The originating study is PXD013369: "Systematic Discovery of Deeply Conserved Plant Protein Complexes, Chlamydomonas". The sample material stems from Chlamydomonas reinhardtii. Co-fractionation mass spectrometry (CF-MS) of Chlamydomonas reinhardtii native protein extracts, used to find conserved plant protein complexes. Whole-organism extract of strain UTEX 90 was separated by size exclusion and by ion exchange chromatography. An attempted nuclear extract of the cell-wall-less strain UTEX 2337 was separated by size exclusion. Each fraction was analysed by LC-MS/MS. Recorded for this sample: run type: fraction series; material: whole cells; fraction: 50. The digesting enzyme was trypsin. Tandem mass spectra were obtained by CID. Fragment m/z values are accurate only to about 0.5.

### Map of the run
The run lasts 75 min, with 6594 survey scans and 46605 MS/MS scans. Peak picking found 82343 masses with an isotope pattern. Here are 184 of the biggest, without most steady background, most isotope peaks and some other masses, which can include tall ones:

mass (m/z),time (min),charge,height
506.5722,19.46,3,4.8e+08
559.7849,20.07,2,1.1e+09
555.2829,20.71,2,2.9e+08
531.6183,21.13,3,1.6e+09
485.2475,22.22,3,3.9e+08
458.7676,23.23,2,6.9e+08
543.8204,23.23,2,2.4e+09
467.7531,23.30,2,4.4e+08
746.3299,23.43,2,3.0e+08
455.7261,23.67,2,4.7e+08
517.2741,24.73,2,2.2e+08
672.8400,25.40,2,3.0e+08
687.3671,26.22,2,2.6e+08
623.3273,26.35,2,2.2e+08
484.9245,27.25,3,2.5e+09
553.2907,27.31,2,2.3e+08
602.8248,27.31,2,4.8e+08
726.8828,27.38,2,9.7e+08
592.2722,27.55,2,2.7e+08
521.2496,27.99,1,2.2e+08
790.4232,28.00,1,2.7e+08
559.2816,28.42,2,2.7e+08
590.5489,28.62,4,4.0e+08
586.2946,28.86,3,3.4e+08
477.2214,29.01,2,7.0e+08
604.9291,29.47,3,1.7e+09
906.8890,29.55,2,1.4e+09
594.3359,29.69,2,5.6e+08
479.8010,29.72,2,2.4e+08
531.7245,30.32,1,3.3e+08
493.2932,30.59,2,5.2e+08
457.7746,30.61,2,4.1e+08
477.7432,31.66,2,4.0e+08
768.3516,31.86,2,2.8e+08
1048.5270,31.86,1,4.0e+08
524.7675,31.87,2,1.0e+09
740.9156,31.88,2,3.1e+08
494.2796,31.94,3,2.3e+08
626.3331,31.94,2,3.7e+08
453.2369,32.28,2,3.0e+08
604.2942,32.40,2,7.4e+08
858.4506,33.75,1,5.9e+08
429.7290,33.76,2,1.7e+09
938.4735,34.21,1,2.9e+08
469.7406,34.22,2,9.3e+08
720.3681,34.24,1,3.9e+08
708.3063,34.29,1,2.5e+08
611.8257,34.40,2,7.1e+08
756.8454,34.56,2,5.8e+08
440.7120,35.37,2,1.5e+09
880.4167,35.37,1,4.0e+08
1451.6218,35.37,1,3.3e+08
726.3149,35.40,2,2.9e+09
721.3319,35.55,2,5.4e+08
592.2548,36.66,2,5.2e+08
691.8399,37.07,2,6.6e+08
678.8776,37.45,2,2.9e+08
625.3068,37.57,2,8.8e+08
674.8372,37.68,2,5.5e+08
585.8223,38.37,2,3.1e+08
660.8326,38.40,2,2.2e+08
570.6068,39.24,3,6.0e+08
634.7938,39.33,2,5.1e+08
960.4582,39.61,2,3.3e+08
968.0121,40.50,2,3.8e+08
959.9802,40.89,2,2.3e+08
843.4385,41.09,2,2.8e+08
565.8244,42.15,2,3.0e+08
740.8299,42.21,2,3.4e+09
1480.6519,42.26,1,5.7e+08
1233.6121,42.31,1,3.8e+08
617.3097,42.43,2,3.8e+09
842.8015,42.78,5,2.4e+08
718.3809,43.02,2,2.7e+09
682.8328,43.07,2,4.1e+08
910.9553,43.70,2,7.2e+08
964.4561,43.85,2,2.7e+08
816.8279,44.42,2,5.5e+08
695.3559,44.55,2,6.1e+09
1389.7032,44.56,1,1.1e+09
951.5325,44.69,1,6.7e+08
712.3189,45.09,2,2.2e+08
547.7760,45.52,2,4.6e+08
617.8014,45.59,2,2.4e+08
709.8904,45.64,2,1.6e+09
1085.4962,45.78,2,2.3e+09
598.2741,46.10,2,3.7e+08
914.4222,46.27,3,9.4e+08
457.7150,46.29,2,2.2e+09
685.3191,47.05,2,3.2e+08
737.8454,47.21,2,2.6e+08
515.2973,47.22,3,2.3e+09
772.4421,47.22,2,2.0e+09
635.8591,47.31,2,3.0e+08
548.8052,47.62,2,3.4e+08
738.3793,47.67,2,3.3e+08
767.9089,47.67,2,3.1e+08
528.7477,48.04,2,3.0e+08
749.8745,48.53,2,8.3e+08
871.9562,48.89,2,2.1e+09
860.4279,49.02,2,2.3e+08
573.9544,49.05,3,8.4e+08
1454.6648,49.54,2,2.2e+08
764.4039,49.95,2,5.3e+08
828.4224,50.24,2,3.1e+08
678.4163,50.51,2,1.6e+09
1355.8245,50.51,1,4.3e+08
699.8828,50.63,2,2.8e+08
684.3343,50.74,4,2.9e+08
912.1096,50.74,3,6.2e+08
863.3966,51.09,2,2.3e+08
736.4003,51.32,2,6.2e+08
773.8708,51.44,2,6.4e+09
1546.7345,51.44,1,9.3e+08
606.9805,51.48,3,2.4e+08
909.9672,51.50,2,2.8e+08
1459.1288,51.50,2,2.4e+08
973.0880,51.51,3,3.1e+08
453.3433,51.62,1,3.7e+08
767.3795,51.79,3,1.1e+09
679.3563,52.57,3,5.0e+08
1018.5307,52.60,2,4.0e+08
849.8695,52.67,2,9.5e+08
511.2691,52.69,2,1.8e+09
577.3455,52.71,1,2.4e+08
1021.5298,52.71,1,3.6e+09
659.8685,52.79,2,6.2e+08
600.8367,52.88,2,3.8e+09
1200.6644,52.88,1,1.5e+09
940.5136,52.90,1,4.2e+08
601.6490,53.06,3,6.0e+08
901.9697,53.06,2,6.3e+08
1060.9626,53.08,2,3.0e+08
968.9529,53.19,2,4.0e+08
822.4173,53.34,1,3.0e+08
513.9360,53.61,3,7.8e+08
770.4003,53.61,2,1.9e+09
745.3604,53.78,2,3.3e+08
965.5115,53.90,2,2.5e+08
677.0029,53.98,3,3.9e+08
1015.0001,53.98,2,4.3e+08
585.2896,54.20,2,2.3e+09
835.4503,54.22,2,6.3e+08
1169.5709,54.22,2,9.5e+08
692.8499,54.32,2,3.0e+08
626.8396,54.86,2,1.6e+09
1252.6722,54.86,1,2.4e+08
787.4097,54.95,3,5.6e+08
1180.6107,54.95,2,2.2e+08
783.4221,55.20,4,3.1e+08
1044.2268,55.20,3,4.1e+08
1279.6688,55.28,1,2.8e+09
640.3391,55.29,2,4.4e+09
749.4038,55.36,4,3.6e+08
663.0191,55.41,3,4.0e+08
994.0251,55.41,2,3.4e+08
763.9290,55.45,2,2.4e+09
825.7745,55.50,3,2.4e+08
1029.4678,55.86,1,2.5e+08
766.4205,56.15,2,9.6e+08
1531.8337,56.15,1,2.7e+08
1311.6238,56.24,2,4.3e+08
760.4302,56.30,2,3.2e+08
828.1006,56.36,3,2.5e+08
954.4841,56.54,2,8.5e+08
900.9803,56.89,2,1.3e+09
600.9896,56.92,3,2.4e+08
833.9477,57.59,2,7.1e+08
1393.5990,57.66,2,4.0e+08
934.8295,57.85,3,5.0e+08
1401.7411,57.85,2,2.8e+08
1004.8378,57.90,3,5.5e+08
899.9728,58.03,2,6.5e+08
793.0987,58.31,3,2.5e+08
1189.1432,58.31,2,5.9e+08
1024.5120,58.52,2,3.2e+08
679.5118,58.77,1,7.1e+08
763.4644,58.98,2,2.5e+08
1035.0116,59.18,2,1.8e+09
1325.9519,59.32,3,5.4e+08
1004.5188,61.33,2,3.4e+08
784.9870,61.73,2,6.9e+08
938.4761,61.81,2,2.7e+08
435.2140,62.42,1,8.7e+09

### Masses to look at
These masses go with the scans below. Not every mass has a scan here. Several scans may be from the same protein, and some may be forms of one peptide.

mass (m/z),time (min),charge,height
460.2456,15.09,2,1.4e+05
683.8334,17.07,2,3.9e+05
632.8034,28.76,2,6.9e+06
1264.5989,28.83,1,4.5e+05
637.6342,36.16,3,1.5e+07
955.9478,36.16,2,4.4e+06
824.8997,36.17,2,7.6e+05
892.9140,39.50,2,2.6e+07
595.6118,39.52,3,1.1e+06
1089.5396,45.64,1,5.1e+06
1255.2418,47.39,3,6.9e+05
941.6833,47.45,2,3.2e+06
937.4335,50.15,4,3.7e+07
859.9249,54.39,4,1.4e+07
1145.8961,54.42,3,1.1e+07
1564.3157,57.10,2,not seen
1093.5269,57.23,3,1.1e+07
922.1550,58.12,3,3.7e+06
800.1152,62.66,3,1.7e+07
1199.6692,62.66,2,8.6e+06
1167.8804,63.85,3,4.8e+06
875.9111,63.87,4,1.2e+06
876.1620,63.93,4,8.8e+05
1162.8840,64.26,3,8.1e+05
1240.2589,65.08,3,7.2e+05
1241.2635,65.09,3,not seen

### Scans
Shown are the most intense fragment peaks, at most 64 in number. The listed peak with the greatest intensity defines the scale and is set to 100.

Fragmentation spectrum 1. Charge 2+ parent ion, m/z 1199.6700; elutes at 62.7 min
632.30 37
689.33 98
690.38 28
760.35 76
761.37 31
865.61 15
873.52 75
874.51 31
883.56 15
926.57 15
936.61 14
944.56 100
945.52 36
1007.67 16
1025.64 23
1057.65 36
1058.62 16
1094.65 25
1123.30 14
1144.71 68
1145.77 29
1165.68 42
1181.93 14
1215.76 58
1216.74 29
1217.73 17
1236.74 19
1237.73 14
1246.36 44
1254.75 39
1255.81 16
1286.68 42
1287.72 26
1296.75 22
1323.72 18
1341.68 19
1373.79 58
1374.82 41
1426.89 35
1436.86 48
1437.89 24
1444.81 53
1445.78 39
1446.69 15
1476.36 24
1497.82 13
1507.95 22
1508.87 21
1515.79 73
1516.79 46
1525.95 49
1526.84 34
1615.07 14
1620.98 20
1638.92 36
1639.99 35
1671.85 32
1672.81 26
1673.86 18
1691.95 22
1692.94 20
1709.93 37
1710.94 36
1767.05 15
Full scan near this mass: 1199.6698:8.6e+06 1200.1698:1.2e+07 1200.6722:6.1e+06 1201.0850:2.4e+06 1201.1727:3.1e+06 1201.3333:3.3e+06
Fragment annotation:
  632.30 y6
  689.33 y7 +G
  760.35 y8 +A
  873.52 y9 +L
  944.56 y10 +A
  1057.65 y11 +L
  1144.71 y12 +S
  1215.76 y13 +A
  1286.68 y14 +A
  1373.79 y15 +S
  1444.81 y16 +A
  1515.79 y17 +A
  1615.07 y18 +V
  1671.85 y19 +G
  883.56 b10
  1025.64 b12 +AA
  1254.75 b15 +SAA
  1341.68 b16 +S
  1525.95 b18 +LA
  1638.92 b19 +L
  1709.93 b20 +A
  1767.05 b21 +G
  865.61 b10-18
  936.61 b11-18
  1007.67 b12-18
  1094.65 b13-18
  1165.68 b14-18
  1236.74 b15-18
  1323.72 b16-18
  1436.86 b17-18
  1507.95 b18-18
  1620.98 b19-18
  1691.95 b20-18
  926.57 a11 or y10-18
  1497.82 y17-18 or a18
  690.38 y7 M+1
  761.37 y8 M+1
  874.51 y9 M+1
  945.52 y10 M+1
  1058.62 y11 M+1
  1145.77 y12 M+1
  1216.74 y13 M+1
  1237.73 b15-18 M+1
  1255.81 b15 M+1
  1287.72 y14 M+1
  1374.82 y15 M+1
  1437.89 b17-18 M+1
  1445.78 y16 M+1
  1508.87 b18-18 M+1
  1516.79 y17 M+1
  1526.84 b18 M+1
  1639.99 b19 M+1
  1672.81 y19 M+1
  1692.94 b20-18 M+1
  1710.94 b20 M+1
Proposed sequence: AGSLTLALGVAASAASLALAGGTIGER
Assignment confidence: very high, 99%
Lower-ranked matches: nothing close
Protein: ATP-dependent Clp protease proteolytic subunit (clpP, P42380)

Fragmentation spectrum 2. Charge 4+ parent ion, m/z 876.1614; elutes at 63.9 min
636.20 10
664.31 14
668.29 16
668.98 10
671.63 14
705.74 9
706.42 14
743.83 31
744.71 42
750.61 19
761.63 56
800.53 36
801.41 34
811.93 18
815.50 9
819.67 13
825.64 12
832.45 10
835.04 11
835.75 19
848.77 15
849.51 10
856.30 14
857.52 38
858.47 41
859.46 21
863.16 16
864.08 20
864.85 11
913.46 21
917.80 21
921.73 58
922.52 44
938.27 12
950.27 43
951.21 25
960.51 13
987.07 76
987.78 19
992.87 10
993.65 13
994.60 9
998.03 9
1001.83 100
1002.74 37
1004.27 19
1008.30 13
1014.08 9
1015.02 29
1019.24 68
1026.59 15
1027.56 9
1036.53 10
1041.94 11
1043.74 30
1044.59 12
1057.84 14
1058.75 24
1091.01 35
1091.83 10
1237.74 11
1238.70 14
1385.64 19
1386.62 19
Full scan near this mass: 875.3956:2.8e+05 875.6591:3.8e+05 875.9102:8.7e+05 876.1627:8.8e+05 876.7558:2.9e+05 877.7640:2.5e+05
Fragment annotation:
  743.83 y12(2+)
  800.53 y13(2+) +I
  921.73 y15(2+) +NQ
  1001.83 y16(2+) +C[Carbamidomethyl]
  1237.74 y20(2+)
  913.46 b7
  1026.59 b8 +L
  1385.64 b11 +DDE
  1027.56 b8 M+1
  1386.62 b11 M+1
Proposed sequence: MVFLMQYLDDELC[Carbamidomethyl]NQIC[Carbamidomethyl]GLLINIHM[Oxidation]EDR isolated at M+2
Assignment confidence: high, 90%
Lower-ranked matches: nothing close
Protein: ATP-dependent Clp protease proteolytic subunit (clpP, P42380)

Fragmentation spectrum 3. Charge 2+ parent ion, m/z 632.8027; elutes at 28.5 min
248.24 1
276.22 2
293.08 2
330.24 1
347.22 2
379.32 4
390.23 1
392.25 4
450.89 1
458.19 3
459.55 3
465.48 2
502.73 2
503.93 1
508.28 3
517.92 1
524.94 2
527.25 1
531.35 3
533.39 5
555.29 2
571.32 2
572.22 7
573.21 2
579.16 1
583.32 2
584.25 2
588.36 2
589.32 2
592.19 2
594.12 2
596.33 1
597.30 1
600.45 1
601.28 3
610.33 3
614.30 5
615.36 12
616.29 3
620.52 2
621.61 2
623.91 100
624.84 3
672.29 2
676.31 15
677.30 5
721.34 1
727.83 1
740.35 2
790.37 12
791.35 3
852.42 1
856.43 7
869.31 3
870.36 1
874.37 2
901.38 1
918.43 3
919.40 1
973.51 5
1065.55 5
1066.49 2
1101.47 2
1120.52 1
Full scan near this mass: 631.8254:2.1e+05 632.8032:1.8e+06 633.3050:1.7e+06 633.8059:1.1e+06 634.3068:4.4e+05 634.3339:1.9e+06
Fragment annotation:
  379.32 y3 +MTK
  508.28 y4 +E
  676.31 y6 +PA
  790.37 y7 +N
  918.43 y8 +Q
  1065.55 y9 +F
  533.39 y9(2+)
  458.19 b4-17
  571.32 b5-18
  572.22 b5-17
  740.35 b7-17
  869.31 b8-17
  1101.47 b10-17
  623.91 parent-18(2+)
  573.21 b5-17 M+1
  677.30 y6 M+1
  791.35 y7 M+1
  870.36 b8-17 M+1
  919.40 y8 M+1
  1066.49 y9 M+1
Proposed sequence: QAFQNPAEMTK
Assignment confidence: very high, 99%
Lower-ranked matches: nothing close
Protein: ATP-dependent Clp protease proteolytic subunit (clpP, P42380)

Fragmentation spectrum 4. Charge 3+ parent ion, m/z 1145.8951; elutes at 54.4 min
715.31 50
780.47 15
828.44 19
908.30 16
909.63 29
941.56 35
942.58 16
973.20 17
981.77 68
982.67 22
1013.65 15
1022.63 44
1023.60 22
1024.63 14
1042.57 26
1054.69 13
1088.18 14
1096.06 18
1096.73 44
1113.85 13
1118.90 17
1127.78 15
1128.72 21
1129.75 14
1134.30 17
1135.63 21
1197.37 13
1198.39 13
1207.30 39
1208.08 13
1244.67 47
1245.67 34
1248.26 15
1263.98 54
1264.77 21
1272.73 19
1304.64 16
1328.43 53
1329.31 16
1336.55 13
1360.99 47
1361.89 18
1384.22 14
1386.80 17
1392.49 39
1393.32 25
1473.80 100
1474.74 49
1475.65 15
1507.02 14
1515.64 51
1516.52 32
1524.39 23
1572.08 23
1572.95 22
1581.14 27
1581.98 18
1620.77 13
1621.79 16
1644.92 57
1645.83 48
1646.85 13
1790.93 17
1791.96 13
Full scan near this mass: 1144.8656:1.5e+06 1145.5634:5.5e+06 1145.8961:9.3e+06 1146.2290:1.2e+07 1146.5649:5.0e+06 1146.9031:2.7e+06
Fragment annotation:
  780.47 y6
  909.63 y7 +E
  1022.63 y8 +L
  1135.63 y9 +L
  1272.73 y10 +H
  1386.80 y11 +N
  1644.92 y13 +EE
  908.30 y15(2+) +GI
  981.77 y16(2+) +F
  1096.73 y18(2+) +N[Deamidated]D
  1248.26 y21(2+) +TSD
  1304.64 y22(2+) +L
  1360.99 y23(2+) +L
  715.31 b6
  828.44 b7 +L
  941.56 b8 +L
  1042.57 b9 +T
  1244.67 b11 +SD
  1621.79 b14 +N[Deamidated]DF
  1263.98 b22(2+)
  1328.43 b23(2+) +E
  1392.49 b24(2+) +Q
  1515.64 y12 or b26-18(2+)
  942.58 b8 M+1
  1023.60 y8 M+1
  1245.67 b11 M+1
  1645.83 y13 M+1
Proposed sequence: RQSVEDLLTSDN[Deamidated]DFGIEENHLLEQYTLQK
Assignment confidence: low, 55%
Lower-ranked matches: RQSVEDLLTSDNDFGIEEN[Deamidated]HLLEQYTLQK (very low, 30%); RQSVEDLLTSDNDFGIEENHLLEQYTLQK isolated at M+1 (very low, 5%)
Protein: ATP-dependent Clp protease proteolytic subunit (clpP, P42380)

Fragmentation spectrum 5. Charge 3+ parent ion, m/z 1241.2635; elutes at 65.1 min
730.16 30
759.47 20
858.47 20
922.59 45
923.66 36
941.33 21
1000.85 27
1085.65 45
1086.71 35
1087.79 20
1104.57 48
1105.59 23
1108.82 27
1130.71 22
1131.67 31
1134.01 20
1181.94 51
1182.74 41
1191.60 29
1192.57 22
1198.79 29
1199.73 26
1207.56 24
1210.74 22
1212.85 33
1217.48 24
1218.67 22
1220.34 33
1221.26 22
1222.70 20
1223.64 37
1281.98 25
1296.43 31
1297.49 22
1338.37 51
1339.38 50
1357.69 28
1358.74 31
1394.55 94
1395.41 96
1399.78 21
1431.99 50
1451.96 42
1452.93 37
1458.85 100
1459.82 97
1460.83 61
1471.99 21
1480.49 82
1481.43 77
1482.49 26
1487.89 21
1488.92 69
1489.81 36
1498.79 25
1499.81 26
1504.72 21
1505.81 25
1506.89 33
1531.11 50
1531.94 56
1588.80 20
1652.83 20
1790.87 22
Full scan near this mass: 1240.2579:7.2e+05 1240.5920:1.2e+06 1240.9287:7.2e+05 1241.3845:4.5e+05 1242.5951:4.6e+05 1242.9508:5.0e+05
Fragment annotation:
  759.47 y7
  922.59 y8 +Y
  1085.65 y9 +Y
  1198.79 y10 +L
  1458.85 y12 +PY
  730.16 y12(2+)
  1181.94 y19(2+)
  1338.37 y22(2+) +NAQ
  858.47 b7
  1357.69 b11
  1504.72 b12 +F
  1471.99 b23-18(2+)
  1130.71 a9 or b18(2+)
  1086.71 y9 M+1
  1199.73 y10 M+1
  1459.82 y12 M+1
Proposed sequence: ITTEWLNWNAQFFDYSDEPYLYYLADILSK isolated at M+3
Assignment confidence: moderate, 80%
Lower-ranked matches: ITTEWLNWN[Deamidated]AQFFDYSDEPYLYYLADILSK isolated at M+2 (very low, 5%)
Protein: ATP-dependent Clp protease proteolytic subunit (clpP, P42380)

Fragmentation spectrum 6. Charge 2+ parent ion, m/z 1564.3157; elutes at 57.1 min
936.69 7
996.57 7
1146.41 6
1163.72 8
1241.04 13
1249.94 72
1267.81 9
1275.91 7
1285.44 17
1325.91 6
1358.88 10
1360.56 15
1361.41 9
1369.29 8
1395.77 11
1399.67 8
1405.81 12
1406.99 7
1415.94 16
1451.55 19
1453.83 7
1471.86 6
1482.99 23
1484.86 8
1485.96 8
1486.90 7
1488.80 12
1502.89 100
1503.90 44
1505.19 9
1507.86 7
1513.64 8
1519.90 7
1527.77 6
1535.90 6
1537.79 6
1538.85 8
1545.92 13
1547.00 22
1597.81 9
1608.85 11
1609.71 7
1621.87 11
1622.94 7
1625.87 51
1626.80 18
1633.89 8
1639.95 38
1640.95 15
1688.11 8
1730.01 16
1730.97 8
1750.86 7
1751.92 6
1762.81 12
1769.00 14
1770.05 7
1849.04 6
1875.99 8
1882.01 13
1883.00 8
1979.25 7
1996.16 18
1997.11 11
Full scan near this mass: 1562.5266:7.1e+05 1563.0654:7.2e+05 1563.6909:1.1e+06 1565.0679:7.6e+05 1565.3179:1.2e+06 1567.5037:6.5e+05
Fragment annotation:
  936.69 y8
  1163.72 y10 +NL
  1405.81 y12 +NQ
  1502.89 y13 +P
  1639.95 y14 +H
  1769.00 y15 +E
  1882.01 y16 +L
  1996.16 y17 +N
  1249.94 y21(2+)
  1285.44 y22(2+) +A
  1358.88 y23(2+) +F
  1415.94 y24(2+) +N
  1451.55 y25(2+) +A
  1507.86 y26(2+) +L
  1488.80 b13
  1625.87 b14 +H
  1484.86 y13-18
  1485.96 y13-17
  1621.87 y14-18
  1471.86 b13-17
  1608.85 b14-17
  1406.99 y12 M+1
  1486.90 y13-17 M+1
  1503.90 y13 M+1
  1609.71 b14-17 M+1
  1626.80 b14 M+1
  1640.95 y14 M+1
  1770.05 y15 M+1
  1883.00 y16 M+1
  1997.11 y17 M+1
Proposed sequence: LLANFAPQNYNLEHPNQNLAEIYSLLK
Assignment confidence: very high, 99%
Lower-ranked matches: nothing close
Protein: ATP-dependent Clp protease proteolytic subunit (clpP, P42380)

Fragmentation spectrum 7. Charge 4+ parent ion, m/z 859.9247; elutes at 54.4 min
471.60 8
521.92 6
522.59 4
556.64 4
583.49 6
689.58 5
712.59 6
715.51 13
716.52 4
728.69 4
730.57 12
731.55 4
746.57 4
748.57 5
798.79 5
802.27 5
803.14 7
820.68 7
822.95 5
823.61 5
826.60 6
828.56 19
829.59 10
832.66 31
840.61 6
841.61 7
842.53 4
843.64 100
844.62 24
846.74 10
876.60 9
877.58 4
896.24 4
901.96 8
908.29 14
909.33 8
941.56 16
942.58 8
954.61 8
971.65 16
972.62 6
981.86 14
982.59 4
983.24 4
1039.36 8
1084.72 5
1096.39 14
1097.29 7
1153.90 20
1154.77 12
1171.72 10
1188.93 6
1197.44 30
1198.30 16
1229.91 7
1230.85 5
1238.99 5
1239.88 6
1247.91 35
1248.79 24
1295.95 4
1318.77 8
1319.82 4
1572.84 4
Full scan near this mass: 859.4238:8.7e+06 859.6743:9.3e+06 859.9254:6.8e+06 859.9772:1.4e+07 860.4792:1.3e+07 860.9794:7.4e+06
Fragment annotation:
  822.95 y13(2+)
  908.29 y15(2+) +GI
  981.86 y16(2+) +F
  1039.36 y17(2+) +D
  1096.39 y18(2+) +N
  1153.90 y19(2+) +D
  1197.44 y20(2+) +S
  1247.91 y21(2+) +T
  715.51 b6
  828.56 b7 +L
  941.56 b8 +L
  521.92 b9(2+) +T
  896.24 b16(2+)
  716.52 b6 M+1
  829.59 b7 M+1
  942.58 b8 M+1
Proposed sequence: RQSVEDLLTSDNDFGIEENHLLEQYTLQK isolated at M+2
Assignment confidence: moderate, 75%
Lower-ranked matches: RQSVEDLLTSDNDFGIEEN[Deamidated]HLLEQYTLQK isolated at M+1 (very low, 15%); RQSVEDLLTSDN[Deamidated]DFGIEENHLLEQYTLQK isolated at M+1 (very low, 5%)
Protein: ATP-dependent Clp protease proteolytic subunit (clpP, P42380)

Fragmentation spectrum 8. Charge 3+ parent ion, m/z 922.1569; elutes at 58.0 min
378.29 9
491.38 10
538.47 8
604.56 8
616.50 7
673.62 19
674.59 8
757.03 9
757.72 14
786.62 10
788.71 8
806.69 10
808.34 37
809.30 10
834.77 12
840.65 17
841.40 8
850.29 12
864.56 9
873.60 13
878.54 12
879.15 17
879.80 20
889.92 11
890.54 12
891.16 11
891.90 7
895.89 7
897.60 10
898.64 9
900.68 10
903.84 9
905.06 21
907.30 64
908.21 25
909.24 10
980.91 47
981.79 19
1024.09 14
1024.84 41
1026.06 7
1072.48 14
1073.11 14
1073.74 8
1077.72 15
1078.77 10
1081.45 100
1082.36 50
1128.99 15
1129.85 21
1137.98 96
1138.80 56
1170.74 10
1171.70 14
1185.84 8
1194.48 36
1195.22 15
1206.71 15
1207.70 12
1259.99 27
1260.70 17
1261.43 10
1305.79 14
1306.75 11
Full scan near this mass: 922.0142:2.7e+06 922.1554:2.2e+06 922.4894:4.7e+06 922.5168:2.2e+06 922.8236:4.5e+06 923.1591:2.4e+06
Fragment annotation:
  1171.70 y10
  757.03 y14(2+)
  806.69 y15(2+) +V
  850.29 y16(2+) +S
  878.54 y17(2+) +G
  907.30 y18(2+) +G
  980.91 y19(2+) +F
  1081.45 y21(2+) +NS
  1137.98 y22(2+) +I
  1194.48 y23(2+) +I
  1259.99 y24(2+) +M
  378.29 b3 +VFM
  491.38 b4 +I
  897.60 b18(2+)
  1170.74 b23-18(2+)
Proposed sequence: VFMIINSFGGSVGNGITVHDALQFIK
Assignment confidence: very high, 99%
Lower-ranked matches: nothing close
Protein: ATP-dependent Clp protease proteolytic subunit (clpP, P42380)

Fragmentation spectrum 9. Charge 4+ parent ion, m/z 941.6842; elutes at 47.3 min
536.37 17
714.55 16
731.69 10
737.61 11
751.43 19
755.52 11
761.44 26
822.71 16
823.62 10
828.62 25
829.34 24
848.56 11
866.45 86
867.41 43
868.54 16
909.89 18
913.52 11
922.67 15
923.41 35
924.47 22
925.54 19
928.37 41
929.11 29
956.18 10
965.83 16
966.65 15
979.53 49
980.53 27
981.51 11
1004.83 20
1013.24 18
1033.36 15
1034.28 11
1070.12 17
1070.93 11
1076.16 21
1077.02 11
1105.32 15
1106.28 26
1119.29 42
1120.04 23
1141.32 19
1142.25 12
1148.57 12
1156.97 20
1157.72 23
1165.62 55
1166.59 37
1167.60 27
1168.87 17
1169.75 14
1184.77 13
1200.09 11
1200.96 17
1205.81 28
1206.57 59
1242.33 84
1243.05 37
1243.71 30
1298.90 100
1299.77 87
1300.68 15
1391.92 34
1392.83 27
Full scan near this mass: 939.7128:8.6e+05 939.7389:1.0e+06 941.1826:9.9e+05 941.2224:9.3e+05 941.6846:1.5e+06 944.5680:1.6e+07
Fragment annotation:
  536.37 y4
  751.43 y6 +SQ
  866.45 y7 +D
  979.53 y8 +I
  1165.62 y9 +W
  956.18 b17(2+)
  1013.24 b18(2+) +N
  737.61 b20(3+) +GQ
  1141.32 b21(2+) +A
  1184.77 b22(2+) +S
  1242.33 b23(2+) +D
  1298.90 b24(2+) +I
  1391.92 b25(2+) +W
  928.37 b25(3+)
  1076.16 b29(3+)
  1119.29 b30(3+) +E
  1205.81 b32(3+) +IM[Oxidation]
  1148.57 y9-17
  829.34 b7-18
  867.41 y7 M+1
  980.53 y8 M+1
  1166.59 y9 M+1
Proposed sequence: YVTEGC[Carbamidomethyl]HTMIHQPEGGLNGQASDIWIDSQEIM[Oxidation]K isolated at M+3
Assignment confidence: high, 90%
Lower-ranked matches: YVTEGC[Carbamidomethyl]HTMIHQPEGGLN[Deamidated]GQASDIWIDSQEIM[Oxidation]K isolated at M+2 (very low, 5%)
Protein: ATP-dependent Clp protease proteolytic subunit (clpP, P42380)

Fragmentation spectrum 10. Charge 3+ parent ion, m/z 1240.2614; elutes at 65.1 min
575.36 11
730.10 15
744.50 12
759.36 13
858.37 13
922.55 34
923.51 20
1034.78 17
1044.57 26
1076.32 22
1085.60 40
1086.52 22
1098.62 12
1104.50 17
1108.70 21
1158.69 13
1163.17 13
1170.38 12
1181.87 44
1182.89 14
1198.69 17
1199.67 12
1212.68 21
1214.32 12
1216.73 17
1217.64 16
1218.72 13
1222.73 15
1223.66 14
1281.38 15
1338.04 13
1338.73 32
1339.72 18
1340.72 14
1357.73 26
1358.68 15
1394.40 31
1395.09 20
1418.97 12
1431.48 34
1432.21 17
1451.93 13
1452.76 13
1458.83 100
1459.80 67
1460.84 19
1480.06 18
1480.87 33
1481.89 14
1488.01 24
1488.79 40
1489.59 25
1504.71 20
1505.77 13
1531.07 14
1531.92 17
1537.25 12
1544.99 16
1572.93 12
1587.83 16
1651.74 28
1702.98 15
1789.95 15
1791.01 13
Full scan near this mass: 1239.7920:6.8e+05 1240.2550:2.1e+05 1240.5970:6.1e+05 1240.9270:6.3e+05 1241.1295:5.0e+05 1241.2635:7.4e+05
Fragment annotation:
  575.36 y5
  759.36 y7 +LA
  922.55 y8 +Y
  1085.60 y9 +Y
  1198.69 y10 +L
  1458.83 y12 +PY
  730.10 y12(2+)
  1587.83 y13 +E
  1789.95 y15 +SD
  1034.78 y17(2+) +DY
  1181.87 y19(2+) +FF
  1281.38 y21(2+) +AQ
  1338.04 y22(2+) +N
  1431.48 y23(2+) +W
  1544.99 y25(2+) +LN
  744.50 b6
  858.37 b7 +N
  1044.57 b8 +W
  1158.69 b9 +N
  1357.73 b11 +AQ
  1504.71 b12 +F
  1651.74 b13 +F
  1480.87 b23(2+)
  1537.25 b24(2+) +L
  1572.93 b25(2+) +A
  1212.68 b10-17
  923.51 y8 M+1
  1086.52 y9 M+1
  1199.67 y10 M+1
  1358.68 b11 M+1
  1459.80 y12 M+1
  1505.77 b12 M+1
  1791.01 y15 M+1
Proposed sequence: ITTEWLNWNAQFFDYSDEPYLYYLADILSK
Assignment confidence: very high, 99%
Lower-ranked matches: nothing close
Protein: ATP-dependent Clp protease proteolytic subunit (clpP, P42380)

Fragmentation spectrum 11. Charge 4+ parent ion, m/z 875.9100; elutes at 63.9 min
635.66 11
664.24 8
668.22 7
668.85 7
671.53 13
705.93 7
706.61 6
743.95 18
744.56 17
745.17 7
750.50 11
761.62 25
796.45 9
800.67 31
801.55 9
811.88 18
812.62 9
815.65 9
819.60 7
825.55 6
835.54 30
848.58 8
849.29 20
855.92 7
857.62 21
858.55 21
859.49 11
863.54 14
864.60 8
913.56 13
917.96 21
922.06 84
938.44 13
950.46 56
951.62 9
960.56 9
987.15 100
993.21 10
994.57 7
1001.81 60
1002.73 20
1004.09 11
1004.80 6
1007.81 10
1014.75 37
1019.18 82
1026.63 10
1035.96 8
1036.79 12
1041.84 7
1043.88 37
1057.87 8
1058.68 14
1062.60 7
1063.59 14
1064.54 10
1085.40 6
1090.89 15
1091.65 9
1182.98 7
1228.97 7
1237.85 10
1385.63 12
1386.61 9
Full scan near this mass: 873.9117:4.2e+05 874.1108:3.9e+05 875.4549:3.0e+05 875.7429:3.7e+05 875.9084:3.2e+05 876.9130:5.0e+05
Fragment annotation:
  743.95 y12(2+)
  800.67 y13(2+) +I
  1001.81 y16(2+) +C[Carbamidomethyl]NQ
  668.22 y16(3+)
  1057.87 y17(2+) +L
  705.93 y17(3+)
  1237.85 y20(2+) +DDE
  825.55 y20(3+)
  1004.09 y24(3+)
  750.50 b6
  913.56 b7 +Y
  1026.63 b8 +L
  1385.63 b11 +DDE
  1007.81 b16(2+)
  1386.61 b11 M+1
Proposed sequence: MVFLMQYLDDELC[Carbamidomethyl]NQIC[Carbamidomethyl]GLLINIHM[Oxidation]EDR isolated at M+1
Assignment confidence: low, 45%
Lower-ranked matches: MVFLMQYLDDELC[Carbamidomethyl]N[Deamidated]QIC[Carbamidomethyl]GLLINIHM[Oxidation]EDR (very low, 25%); MVFLMQYLDDELC[Carbamidomethyl]NQIC[Carbamidomethyl]GLLIN[Deamidated]IHM[Oxidation]EDR (very low, 10%); MVFLMQYLDDELC[Carbamidomethyl]NQ[Deamidated]IC[Carbamidomethyl]GLLINIHM[Oxidation]EDR (very low, 5%)
Protein: ATP-dependent Clp protease proteolytic subunit (clpP, P42380)

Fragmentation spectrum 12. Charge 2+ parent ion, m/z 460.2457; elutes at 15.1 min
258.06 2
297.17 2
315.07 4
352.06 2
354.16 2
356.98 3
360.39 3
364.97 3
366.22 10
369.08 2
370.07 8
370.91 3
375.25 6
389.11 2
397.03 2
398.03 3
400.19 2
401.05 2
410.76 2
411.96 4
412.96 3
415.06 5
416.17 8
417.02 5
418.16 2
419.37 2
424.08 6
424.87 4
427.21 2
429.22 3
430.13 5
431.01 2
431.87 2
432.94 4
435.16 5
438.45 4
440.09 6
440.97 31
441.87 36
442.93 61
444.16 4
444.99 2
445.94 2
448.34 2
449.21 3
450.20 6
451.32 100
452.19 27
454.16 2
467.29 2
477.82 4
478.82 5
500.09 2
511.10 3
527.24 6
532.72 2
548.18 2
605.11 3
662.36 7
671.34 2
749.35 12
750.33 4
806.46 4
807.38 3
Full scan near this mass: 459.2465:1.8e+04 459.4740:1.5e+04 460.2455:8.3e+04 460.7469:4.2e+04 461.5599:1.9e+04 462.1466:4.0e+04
Fragment annotation:
  435.16 y4
  662.36 y7 +GGL
  749.35 y8 +S
  806.46 y9 +G
  258.06 b3 +LGS
  315.07 b4 +G
  366.22 y8-18(2+)
  354.16 b5-18
  451.32 parent-18(2+)
  750.33 y8 M+1
  807.38 y9 M+1
Proposed sequence: LGSGGLSNSK
Assignment confidence: very high, 99%
Lower-ranked matches: nothing close
Protein: ATP-dependent Clp protease proteolytic subunit (clpP, P42380)

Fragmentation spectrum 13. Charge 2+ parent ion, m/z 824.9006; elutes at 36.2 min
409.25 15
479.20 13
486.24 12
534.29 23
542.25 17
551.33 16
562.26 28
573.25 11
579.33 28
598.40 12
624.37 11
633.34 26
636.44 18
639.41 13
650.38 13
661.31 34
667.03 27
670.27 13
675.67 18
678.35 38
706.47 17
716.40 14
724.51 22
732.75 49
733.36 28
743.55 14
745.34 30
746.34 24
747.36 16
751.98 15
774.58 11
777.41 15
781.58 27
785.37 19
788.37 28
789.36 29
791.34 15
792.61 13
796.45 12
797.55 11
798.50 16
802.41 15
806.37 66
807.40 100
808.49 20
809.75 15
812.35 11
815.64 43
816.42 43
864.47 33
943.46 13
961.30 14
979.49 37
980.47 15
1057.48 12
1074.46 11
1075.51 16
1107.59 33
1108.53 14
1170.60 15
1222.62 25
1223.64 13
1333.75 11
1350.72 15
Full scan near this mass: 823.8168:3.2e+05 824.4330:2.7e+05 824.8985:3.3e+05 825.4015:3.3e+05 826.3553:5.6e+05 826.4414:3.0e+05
Fragment annotation:
  479.20 y4
  706.47 y6 +NL
  777.41 y7 +A
  864.47 y8 +S
  979.49 y9 +D
  1107.59 y10 +K
  1222.62 y11 +D
  1350.72 y12 +Q
  732.75 y13(2+) +N
  781.58 y14(2+) +P
  542.25 b5
  670.27 b6 +K
  785.37 b7 +D
  943.46 b9 +SA
  1057.48 b10 +N
  1170.60 b11 +L
  409.25 b4-18
  815.64 parent-18(2+)
  980.47 y9 M+1
  1108.53 y10 M+1
  1223.64 y11 M+1
Proposed sequence: SPNQDKDSANLNFAK
Assignment confidence: very high, 99%
Lower-ranked matches: nothing close
Protein: ATP-dependent Clp protease proteolytic subunit (clpP, P42380)

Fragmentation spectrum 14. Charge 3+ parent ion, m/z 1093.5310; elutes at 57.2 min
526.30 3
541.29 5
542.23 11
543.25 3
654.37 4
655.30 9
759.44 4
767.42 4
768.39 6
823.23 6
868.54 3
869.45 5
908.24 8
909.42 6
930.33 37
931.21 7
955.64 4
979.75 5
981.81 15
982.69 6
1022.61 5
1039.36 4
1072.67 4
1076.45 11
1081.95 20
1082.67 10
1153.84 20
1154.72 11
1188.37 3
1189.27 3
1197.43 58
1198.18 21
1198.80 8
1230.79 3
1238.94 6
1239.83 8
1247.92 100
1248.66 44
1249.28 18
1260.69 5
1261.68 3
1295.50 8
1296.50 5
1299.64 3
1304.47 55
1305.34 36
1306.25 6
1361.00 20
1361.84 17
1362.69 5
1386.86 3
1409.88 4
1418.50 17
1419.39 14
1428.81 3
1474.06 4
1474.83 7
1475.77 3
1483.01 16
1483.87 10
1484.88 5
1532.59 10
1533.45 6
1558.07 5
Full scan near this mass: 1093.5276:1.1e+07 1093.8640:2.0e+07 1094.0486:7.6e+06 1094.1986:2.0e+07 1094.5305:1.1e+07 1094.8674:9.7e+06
Fragment annotation:
  1022.61 y8
  908.24 y15(2+)
  981.81 y16(2+) +F
  1153.84 y19(2+) +DND
  1197.43 y20(2+) +S
  1247.92 y21(2+) +T
  1304.47 y22(2+) +L
  1361.00 y23(2+) +L
  1418.50 y24(2+) +D
  1483.01 y25(2+) +E
  1532.59 y26(2+) +V
  1072.67 b19(2+)
  541.29 b5-18
  542.23 b5-17
  654.37 b6-18
  655.30 b6-17
  767.42 b7-18
  768.39 b7-17
  869.45 b8-17
  1299.64 b12-18
  543.25 b5-17 M+1
Proposed sequence: QSVEDLLTSDNDFGIEENHLLEQYTLQK
Assignment confidence: very high, 99%
Lower-ranked matches: nothing close
Protein: ATP-dependent Clp protease proteolytic subunit (clpP, P42380)

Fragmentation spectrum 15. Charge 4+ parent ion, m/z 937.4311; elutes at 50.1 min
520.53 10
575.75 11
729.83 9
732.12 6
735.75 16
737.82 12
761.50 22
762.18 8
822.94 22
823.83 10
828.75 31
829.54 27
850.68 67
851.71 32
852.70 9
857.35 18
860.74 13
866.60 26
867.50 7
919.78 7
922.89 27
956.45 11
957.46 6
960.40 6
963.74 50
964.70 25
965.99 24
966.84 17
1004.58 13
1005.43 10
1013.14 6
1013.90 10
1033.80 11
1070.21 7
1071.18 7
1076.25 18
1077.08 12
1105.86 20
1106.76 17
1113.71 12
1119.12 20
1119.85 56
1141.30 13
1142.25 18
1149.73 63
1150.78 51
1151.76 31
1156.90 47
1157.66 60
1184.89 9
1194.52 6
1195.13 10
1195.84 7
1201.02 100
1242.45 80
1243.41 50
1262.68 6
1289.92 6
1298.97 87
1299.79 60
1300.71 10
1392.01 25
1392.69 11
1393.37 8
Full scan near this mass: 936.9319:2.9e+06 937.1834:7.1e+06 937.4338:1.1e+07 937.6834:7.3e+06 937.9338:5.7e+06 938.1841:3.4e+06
Fragment annotation:
  520.53 y4
  735.75 y6 +SQ
  850.68 y7 +D
  963.74 y8 +I
  1149.73 y9 +W
  575.75 y9(2+)
  1262.68 y10 +I
  1013.14 y27(3+)
  1013.90 b18(2+)
  1242.45 b23(2+)
  1298.97 b24(2+) +I
  1201.02 b32(3+)
  851.71 y7 M+1
  964.70 y8 M+1
  1150.78 y9 M+1
Proposed sequence: YVTEGC[Carbamidomethyl]HTMIHQPEGGLN[Deamidated]GQASDIWIDSQEIMK isolated at M+1
Assignment confidence: moderate, 65%
Lower-ranked matches: YVTEGC[Carbamidomethyl]HTMIHQ[Deamidated]PEGGLNGQASDIWIDSQEIMK isolated at M+1 (very low, 20%)
Protein: ATP-dependent Clp protease proteolytic subunit (clpP, P42380)

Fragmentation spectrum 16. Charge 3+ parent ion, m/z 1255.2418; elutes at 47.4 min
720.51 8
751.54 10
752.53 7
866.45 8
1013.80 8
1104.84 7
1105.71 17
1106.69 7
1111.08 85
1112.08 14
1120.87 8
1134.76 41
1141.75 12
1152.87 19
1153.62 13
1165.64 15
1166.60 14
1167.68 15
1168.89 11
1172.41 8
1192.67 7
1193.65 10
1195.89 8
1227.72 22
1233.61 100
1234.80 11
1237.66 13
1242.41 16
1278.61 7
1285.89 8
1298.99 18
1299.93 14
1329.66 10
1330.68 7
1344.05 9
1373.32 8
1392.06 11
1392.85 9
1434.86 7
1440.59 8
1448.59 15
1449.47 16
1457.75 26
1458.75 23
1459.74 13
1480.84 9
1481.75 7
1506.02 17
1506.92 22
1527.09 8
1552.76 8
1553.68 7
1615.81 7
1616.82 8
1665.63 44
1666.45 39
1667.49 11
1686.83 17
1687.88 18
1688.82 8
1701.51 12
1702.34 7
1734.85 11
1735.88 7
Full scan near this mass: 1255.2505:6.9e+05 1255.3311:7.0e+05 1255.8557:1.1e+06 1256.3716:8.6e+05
Fragment annotation:
  751.54 y6
  866.45 y7 +D
  1165.64 y9 +WI
  1278.61 y10 +I
  1480.84 y12 +SD
  1104.84 y20(2+)
  1285.89 y23(2+) +HQP
  1527.09 y27(2+)
  1192.67 b10
  1329.66 b11 +H
  1457.75 b12 +Q
  1013.80 b18(2+)
  1141.75 b21(2+) +GQA
  1242.41 b23(2+) +SD
  1298.99 b24(2+) +I
  1392.06 b25(2+) +W
  1448.59 b26(2+) +I
  1506.02 b27(2+) +D
  1734.85 b31(2+)
  1440.59 b12-17
  1665.63 b14-18
  1233.61 b23-18(2+)
  1166.60 y9 M+1
  1330.68 b11 M+1
  1458.75 b12 M+1
  1481.75 y12 M+1
  1666.45 b14-18 M+1
Proposed sequence: YVTEGC[Carbamidomethyl]HTMIHQPEGGLN[Deamidated]GQASDIWIDSQEIM[Oxidation]K isolated at M+2
Assignment confidence: moderate, 80%
Lower-ranked matches: nothing close
Protein: ATP-dependent Clp protease proteolytic subunit (clpP, P42380), if the peptide is right

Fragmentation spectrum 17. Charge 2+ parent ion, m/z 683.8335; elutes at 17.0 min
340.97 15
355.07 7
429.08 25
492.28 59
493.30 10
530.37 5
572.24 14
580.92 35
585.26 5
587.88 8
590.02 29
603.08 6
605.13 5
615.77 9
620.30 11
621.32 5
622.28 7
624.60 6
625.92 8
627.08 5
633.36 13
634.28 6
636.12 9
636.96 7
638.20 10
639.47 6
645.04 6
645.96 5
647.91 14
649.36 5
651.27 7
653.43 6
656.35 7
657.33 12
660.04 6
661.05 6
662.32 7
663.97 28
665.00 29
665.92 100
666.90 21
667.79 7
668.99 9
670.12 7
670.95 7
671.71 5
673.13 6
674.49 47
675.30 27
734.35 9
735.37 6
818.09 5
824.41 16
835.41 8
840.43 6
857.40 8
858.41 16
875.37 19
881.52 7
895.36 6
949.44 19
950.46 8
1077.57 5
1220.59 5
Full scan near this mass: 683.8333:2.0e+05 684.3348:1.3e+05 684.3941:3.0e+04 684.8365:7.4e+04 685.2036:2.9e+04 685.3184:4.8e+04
Fragment annotation:
  492.28 y4
  620.30 y5 +Q
  734.35 y6 +N
  835.41 y7 +T
  949.44 y8 +N
  1077.57 y9 +Q
  590.02 y10(2+) +T
  875.37 b8
  1220.59 b11 +PFT
  580.92 y10-18(2+)
  857.40 b8-18
  858.41 b8-17
  633.36 y11(2+) or b6
  674.49 parent-18(2+)
  493.30 y4 M+1
  621.32 y5 M+1
  735.37 y6 M+1
  950.46 y8 M+1
Proposed sequence: TSTQNTNQPFTK
Assignment confidence: very high, 99%
Lower-ranked matches: nothing close
Protein: ATP-dependent Clp protease proteolytic subunit (clpP, P42380)

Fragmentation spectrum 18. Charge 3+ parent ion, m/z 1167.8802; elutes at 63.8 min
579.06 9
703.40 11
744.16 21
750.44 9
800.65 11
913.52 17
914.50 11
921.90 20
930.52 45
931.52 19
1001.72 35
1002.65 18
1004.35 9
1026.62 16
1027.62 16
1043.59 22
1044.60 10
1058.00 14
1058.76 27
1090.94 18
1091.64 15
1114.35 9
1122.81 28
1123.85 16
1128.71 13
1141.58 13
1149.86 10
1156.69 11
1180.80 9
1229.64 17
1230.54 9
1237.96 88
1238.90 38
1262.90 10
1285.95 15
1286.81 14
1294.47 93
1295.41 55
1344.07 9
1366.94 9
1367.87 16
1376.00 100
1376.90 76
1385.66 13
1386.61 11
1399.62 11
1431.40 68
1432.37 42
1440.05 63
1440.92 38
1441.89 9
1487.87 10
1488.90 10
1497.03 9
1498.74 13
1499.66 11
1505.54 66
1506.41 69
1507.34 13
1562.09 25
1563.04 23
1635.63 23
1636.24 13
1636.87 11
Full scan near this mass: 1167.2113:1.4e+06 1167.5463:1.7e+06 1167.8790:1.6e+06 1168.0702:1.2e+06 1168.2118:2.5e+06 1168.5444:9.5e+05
Fragment annotation:
  703.40 y5
  930.52 y7 +NI
  1043.59 y8 +I
  1156.69 y9 +L
  579.06 y9(2+)
  744.16 y12(2+) +C[Carbamidomethyl]GL
  800.65 y13(2+) +I
  921.90 y15(2+) +N[Deamidated]Q
  1001.72 y16(2+) +C[Carbamidomethyl]
  1058.76 y17(2+) +L
  1180.80 y19(2+) +DE
  1237.96 y20(2+) +D
  1294.47 y21(2+) +L
  1376.00 y22(2+) +Y
  1440.05 y23(2+) +Q
  1505.54 y24(2+) +M
  1004.35 y24(3+)
  1562.09 y25(2+) +L
  1635.63 y26(2+) +F
  1090.94 y26(3+)
  750.44 b6
  913.52 b7 +Y
  1026.62 b8 +L
  1141.58 b9 +D
  1385.66 b11 +DE
  1498.74 b12 +L
  1399.62 b23(2+)
  914.50 b7 M+1
  931.52 y7 M+1
  1044.60 y8 M+1
  1386.61 b11 M+1
  1499.66 b12 M+1
Proposed sequence: MVFLMQYLDDELC[Carbamidomethyl]N[Deamidated]QIC[Carbamidomethyl]GLLINIHM[Oxidation]EDR isolated at M+1
Assignment confidence: low, 60%
Lower-ranked matches: MVFLMQYLDDELC[Carbamidomethyl]NQ[Deamidated]IC[Carbamidomethyl]GLLINIHM[Oxidation]EDR isolated at M+1 (very low, 20%); MVFLMQYLDDELC[Carbamidomethyl]NQIC[Carbamidomethyl]GLLIN[Deamidated]IHM[Oxidation]EDR isolated at M+1 (very low, 10%)
Protein: ATP-dependent Clp protease proteolytic subunit (clpP, P42380)

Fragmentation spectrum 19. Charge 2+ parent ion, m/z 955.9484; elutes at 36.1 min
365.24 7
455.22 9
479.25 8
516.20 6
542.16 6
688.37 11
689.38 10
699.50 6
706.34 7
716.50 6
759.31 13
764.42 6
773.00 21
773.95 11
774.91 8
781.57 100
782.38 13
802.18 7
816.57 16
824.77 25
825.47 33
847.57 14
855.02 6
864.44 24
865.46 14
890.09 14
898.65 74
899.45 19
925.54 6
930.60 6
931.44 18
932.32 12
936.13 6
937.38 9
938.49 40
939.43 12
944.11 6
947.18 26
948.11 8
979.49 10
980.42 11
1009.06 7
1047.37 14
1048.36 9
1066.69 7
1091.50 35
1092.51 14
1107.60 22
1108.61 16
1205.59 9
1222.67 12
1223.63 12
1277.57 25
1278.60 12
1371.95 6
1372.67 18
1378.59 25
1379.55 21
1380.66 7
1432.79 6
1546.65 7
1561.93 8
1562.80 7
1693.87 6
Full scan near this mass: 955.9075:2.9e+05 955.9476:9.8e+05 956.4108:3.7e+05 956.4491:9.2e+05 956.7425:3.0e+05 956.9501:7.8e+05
Against scan 13, the neutral mass is about 262.10 Da heavier. The two peak together, so the shorter may have broken off the longer in the ion source. Shared peaks include scan 13's y4, y6, y8, y9, y10, y11 and y14(2+). Moved by the same mass: that scan's b7 to 1047.37 (b9 here), b11 to 1432.79 (b13 here).
Fragment annotation:
  365.24 y3 +FAK
  479.25 y4 +N
  706.34 y6 +NL
  864.44 y8 +SA
  979.49 y9 +D
  1107.60 y10 +K
  1222.67 y11 +D
  1561.93 y14 +PNQ
  781.57 y14(2+)
  824.77 y15(2+) +S
  898.65 y16(2+) +F
  1047.37 b9
  1432.79 b13
  1546.65 b14 +N
  1693.87 b15 +F
  688.37 y6-18
  759.31 y7-18
  847.57 b15(2+) or y8-17
  1205.59 b11 or y11-17
  947.18 parent-18(2+)
  865.46 y8 M+1
  1048.36 b9 M+1
  1108.61 y10 M+1
  1562.80 y14 M+1
Proposed sequence: DFSPNQDKDSANLNFAK
Assignment confidence: very high, 99%
Lower-ranked matches: nothing close
Protein: ATP-dependent Clp protease proteolytic subunit (clpP, P42380)

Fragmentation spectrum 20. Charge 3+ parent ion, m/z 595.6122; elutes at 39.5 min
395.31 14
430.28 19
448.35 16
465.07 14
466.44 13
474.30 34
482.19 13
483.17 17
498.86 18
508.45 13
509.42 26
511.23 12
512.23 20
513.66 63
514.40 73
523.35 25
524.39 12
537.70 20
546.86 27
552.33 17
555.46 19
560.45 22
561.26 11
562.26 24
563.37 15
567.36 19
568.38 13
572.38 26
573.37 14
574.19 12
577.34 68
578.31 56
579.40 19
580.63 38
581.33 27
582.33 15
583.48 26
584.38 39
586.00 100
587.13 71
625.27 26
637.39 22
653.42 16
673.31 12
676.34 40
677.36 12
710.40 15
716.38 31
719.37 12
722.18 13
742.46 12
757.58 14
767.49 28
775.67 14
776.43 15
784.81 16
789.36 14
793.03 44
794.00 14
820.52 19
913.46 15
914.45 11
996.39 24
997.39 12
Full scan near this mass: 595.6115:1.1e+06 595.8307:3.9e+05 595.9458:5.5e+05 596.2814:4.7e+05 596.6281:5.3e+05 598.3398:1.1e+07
Fragment annotation:
  448.35 y4
  562.26 y5 +N
  676.34 y6 +N
  789.36 y7 +L
  523.35 y10(2+) +QGA
  580.63 y11(2+) +D
  637.39 y12(2+) +L
  512.23 b4
  625.27 b5 +L
  996.39 b9
  498.86 b9(2+)
  555.46 b10(2+) +L
  677.36 y6 M+1
  997.39 b9 M+1
Proposed sequence: AYNYLDQGALNNESGR
Assignment confidence: very high, 99%
Lower-ranked matches: nothing close
Protein: ATP-dependent Clp protease proteolytic subunit (clpP, P42380)

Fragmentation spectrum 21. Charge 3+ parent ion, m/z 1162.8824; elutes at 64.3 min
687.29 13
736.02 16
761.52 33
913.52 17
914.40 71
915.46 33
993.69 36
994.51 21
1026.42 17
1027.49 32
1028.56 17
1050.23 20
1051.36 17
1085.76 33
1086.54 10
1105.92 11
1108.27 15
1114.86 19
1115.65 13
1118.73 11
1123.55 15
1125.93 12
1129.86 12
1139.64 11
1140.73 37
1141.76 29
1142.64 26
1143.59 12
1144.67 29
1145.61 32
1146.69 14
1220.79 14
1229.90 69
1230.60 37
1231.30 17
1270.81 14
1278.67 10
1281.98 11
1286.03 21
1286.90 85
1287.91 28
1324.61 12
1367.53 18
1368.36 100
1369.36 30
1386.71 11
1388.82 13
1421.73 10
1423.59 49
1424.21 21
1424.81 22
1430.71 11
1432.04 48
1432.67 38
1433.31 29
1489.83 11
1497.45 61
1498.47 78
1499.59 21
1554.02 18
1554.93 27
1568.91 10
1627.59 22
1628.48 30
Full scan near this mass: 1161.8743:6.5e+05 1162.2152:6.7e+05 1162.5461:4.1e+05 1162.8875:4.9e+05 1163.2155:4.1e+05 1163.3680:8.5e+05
Fragment annotation:
  687.29 y5
  914.40 y7 +NI
  1027.49 y8 +I
  1140.73 y9 +L
  736.02 y12(2+) +C[Carbamidomethyl]GL
  993.69 y16(2+)
  1050.23 y17(2+) +L
  1114.86 y18(2+) +E
  1229.90 y20(2+) +DD
  1432.04 y23(2+) +QYL
  1497.45 y24(2+) +M
  1554.02 y25(2+) +L
  1627.59 y26(2+) +F
  1026.42 b8
  1498.47 b12
  913.52 b7 or y15(2+)
  1123.55 b9-18 or y9-17
  1286.03 y21(2+) or b21(2+)
  1367.53 y22(2+) or b11-18
  915.46 y7 M+1
  1028.56 y8 M+1
  1141.76 y9 M+1
  1499.59 b12 M+1
Proposed sequence: MVFLMQYLDDELC[Carbamidomethyl]NQIC[Carbamidomethyl]GLLINIHMEDR isolated at M+3
Assignment confidence: moderate, 75%
Lower-ranked matches: MVFLMQYLDDELC[Carbamidomethyl]N[Deamidated]QIC[Carbamidomethyl]GLLINIHMEDR isolated at M+2 (very low, 15%)
Protein: ATP-dependent Clp protease proteolytic subunit (clpP, P42380)

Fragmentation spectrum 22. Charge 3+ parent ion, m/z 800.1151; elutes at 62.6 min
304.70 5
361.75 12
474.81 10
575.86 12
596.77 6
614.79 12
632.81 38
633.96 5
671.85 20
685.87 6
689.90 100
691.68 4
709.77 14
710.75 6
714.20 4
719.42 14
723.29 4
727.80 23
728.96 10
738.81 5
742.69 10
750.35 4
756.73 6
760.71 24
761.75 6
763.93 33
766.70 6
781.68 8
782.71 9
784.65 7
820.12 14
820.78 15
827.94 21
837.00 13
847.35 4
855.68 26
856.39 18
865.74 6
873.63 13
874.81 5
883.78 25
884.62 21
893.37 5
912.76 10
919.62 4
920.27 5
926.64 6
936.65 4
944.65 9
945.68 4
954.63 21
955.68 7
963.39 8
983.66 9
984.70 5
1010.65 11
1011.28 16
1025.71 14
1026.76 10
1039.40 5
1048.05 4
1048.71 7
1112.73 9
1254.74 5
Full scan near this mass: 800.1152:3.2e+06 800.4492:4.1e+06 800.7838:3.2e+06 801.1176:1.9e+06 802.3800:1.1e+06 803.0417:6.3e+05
The same neutral mass as scan 1, in a different charge state and at about the same time. The peaks in common include that scan's b10, b12, y8, y9 and y10.
Fragment annotation:
  632.81 y6
  760.71 y8 +AG
  873.63 y9 +L
  944.65 y10 +A
  723.29 y16(2+)
  893.37 y20(2+)
  614.79 b7
  727.80 b8 +L
  784.65 b9 +G
  883.78 b10 +V
  1025.71 b12 +AA
  671.85 b16(2+)
  763.93 b18(2+) +LA
  820.12 b19(2+) +L
  912.76 b22(2+) +AGG
  963.39 b23(2+) +T
  742.69 y8-18
  714.20 y16-18(2+)
  827.94 y19-18(2+)
  709.77 b8-18
  766.70 b9-18
  865.74 b10-18
  1039.40 b25-18(2+)
  756.73 a9
  855.68 b20(2+) or y9-18
  1112.73 b13 or b26(2+)
  633.96 y6 M+1
  710.75 b8-18 M+1
  728.96 b8 M+1
  761.75 y8 M+1
  874.81 y9 M+1
  945.68 y10 M+1
  1026.76 b12 M+1
Proposed sequence: AGSLTLALGVAASAASLALAGGTIGER
Assignment confidence: very high, 99%
Lower-ranked matches: nothing close
Protein: ATP-dependent Clp protease proteolytic subunit (clpP, P42380)

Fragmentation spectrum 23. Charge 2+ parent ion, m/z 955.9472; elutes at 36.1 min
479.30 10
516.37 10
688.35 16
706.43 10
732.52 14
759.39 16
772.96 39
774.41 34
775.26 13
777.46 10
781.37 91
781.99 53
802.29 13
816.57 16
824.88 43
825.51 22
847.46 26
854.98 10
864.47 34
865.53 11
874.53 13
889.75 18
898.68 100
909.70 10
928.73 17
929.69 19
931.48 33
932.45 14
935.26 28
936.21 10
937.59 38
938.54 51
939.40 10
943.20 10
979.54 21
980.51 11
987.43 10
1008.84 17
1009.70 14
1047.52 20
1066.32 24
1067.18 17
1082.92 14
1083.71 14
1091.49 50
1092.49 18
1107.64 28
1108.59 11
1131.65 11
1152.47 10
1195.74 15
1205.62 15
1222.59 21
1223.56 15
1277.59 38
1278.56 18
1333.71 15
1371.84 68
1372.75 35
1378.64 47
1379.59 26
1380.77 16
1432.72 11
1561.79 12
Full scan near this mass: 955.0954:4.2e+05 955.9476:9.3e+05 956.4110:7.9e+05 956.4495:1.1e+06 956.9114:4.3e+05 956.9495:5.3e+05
Same precursor as scan 19 and at about the same time. The peaks in common include that scan's y8, y9, y10, y11, y14, y14(2+), y15(2+) and y16(2+).
Fragment annotation:
  479.30 y4
  706.43 y6 +NL
  777.46 y7 +A
  864.47 y8 +S
  979.54 y9 +D
  1107.64 y10 +K
  1222.59 y11 +D
  1561.79 y14 +PNQ
  781.37 y14(2+)
  824.88 y15(2+) +S
  898.68 y16(2+) +F
  1047.52 b9
  1432.72 b13
  688.35 y6-18
  759.39 y7-18
  1333.71 y12-17
  847.46 y8-17 or b15(2+)
  1205.62 b11 or y11-17
  865.53 y8 M+1
  980.51 y9 M+1
  1108.59 y10 M+1
  1223.56 y11 M+1
Proposed sequence: DFSPNQDKDSANLNFAK
Assignment confidence: very high, 99%
Lower-ranked matches: nothing close
Protein: ATP-dependent Clp protease proteolytic subunit (clpP, P42380)

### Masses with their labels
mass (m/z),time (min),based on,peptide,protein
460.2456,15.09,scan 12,LGSGGLSNSK,clpP
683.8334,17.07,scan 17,TSTQNTNQPFTK,clpP
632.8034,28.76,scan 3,QAFQNPAEMTK,clpP
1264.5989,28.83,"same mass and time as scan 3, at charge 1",QAFQNPAEMTK,clpP
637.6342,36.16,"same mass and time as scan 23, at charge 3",DFSPNQDKDSANLNFAK,clpP
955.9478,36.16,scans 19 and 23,DFSPNQDKDSANLNFAK,clpP
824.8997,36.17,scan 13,SPNQDKDSANLNFAK,clpP
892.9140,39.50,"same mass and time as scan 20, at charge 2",AYNYLDQGALNNESGR,clpP
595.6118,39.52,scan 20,AYNYLDQGALNNESGR,clpP
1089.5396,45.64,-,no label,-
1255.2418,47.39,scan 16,YVTEGC[Carbamidomethyl]HTMIHQPEGGLN[Deamidated]GQASDIWIDSQEIM[Oxidation]K isolated at M+2 (uncertain),"clpP, if the peptide is right"
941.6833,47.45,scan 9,YVTEGC[Carbamidomethyl]HTMIHQPEGGLNGQASDIWIDSQEIM[Oxidation]K isolated at M+3,clpP
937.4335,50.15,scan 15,YVTEGC[Carbamidomethyl]HTMIHQPEGGLN[Deamidated]GQASDIWIDSQEIMK isolated at M+1 (uncertain),clpP
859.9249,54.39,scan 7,RQSVEDLLTSDNDFGIEENHLLEQYTLQK isolated at M+2 (uncertain),clpP
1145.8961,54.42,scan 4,RQSVEDLLTSDN[Deamidated]DFGIEENHLLEQYTLQK (uncertain),clpP
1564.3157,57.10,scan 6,LLANFAPQNYNLEHPNQNLAEIYSLLK,clpP
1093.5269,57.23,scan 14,QSVEDLLTSDNDFGIEENHLLEQYTLQK,clpP
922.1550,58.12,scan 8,VFMIINSFGGSVGNGITVHDALQFIK,clpP
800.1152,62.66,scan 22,AGSLTLALGVAASAASLALAGGTIGER,clpP
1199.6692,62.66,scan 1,AGSLTLALGVAASAASLALAGGTIGER,clpP
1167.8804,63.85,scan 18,MVFLMQYLDDELC[Carbamidomethyl]N[Deamidated]QIC[Carbamidomethyl]GLLINIHM[Oxidation]EDR isolated at M+1 (uncertain),clpP
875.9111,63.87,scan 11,MVFLMQYLDDELC[Carbamidomethyl]NQIC[Carbamidomethyl]GLLINIHM[Oxidation]EDR isolated at M+1 (modification uncertain),clpP
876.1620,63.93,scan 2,MVFLMQYLDDELC[Carbamidomethyl]NQIC[Carbamidomethyl]GLLINIHM[Oxidation]EDR isolated at M+2,clpP
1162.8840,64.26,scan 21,MVFLMQYLDDELC[Carbamidomethyl]NQIC[Carbamidomethyl]GLLINIHMEDR isolated at M+3 (uncertain),clpP
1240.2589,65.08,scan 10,ITTEWLNWNAQFFDYSDEPYLYYLADILSK,clpP
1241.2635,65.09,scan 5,ITTEWLNWNAQFFDYSDEPYLYYLADILSK isolated at M+3 (uncertain),clpP

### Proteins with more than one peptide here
- Scans 1, 2, 3, 4, 5, 6, 7, 8, 9, 10, 11, 12, 13, 14, 15, 17, 18, 19, 20, 21, 22 and 23: 14 peptides of ATP-dependent Clp protease proteolytic subunit (clpP, P42380). These scans cover residues 32-59, 100-175, 181-191, 221-259, 302-311, 315-330 and 349-434 of its 524 residues. Scan 16 may belong here too.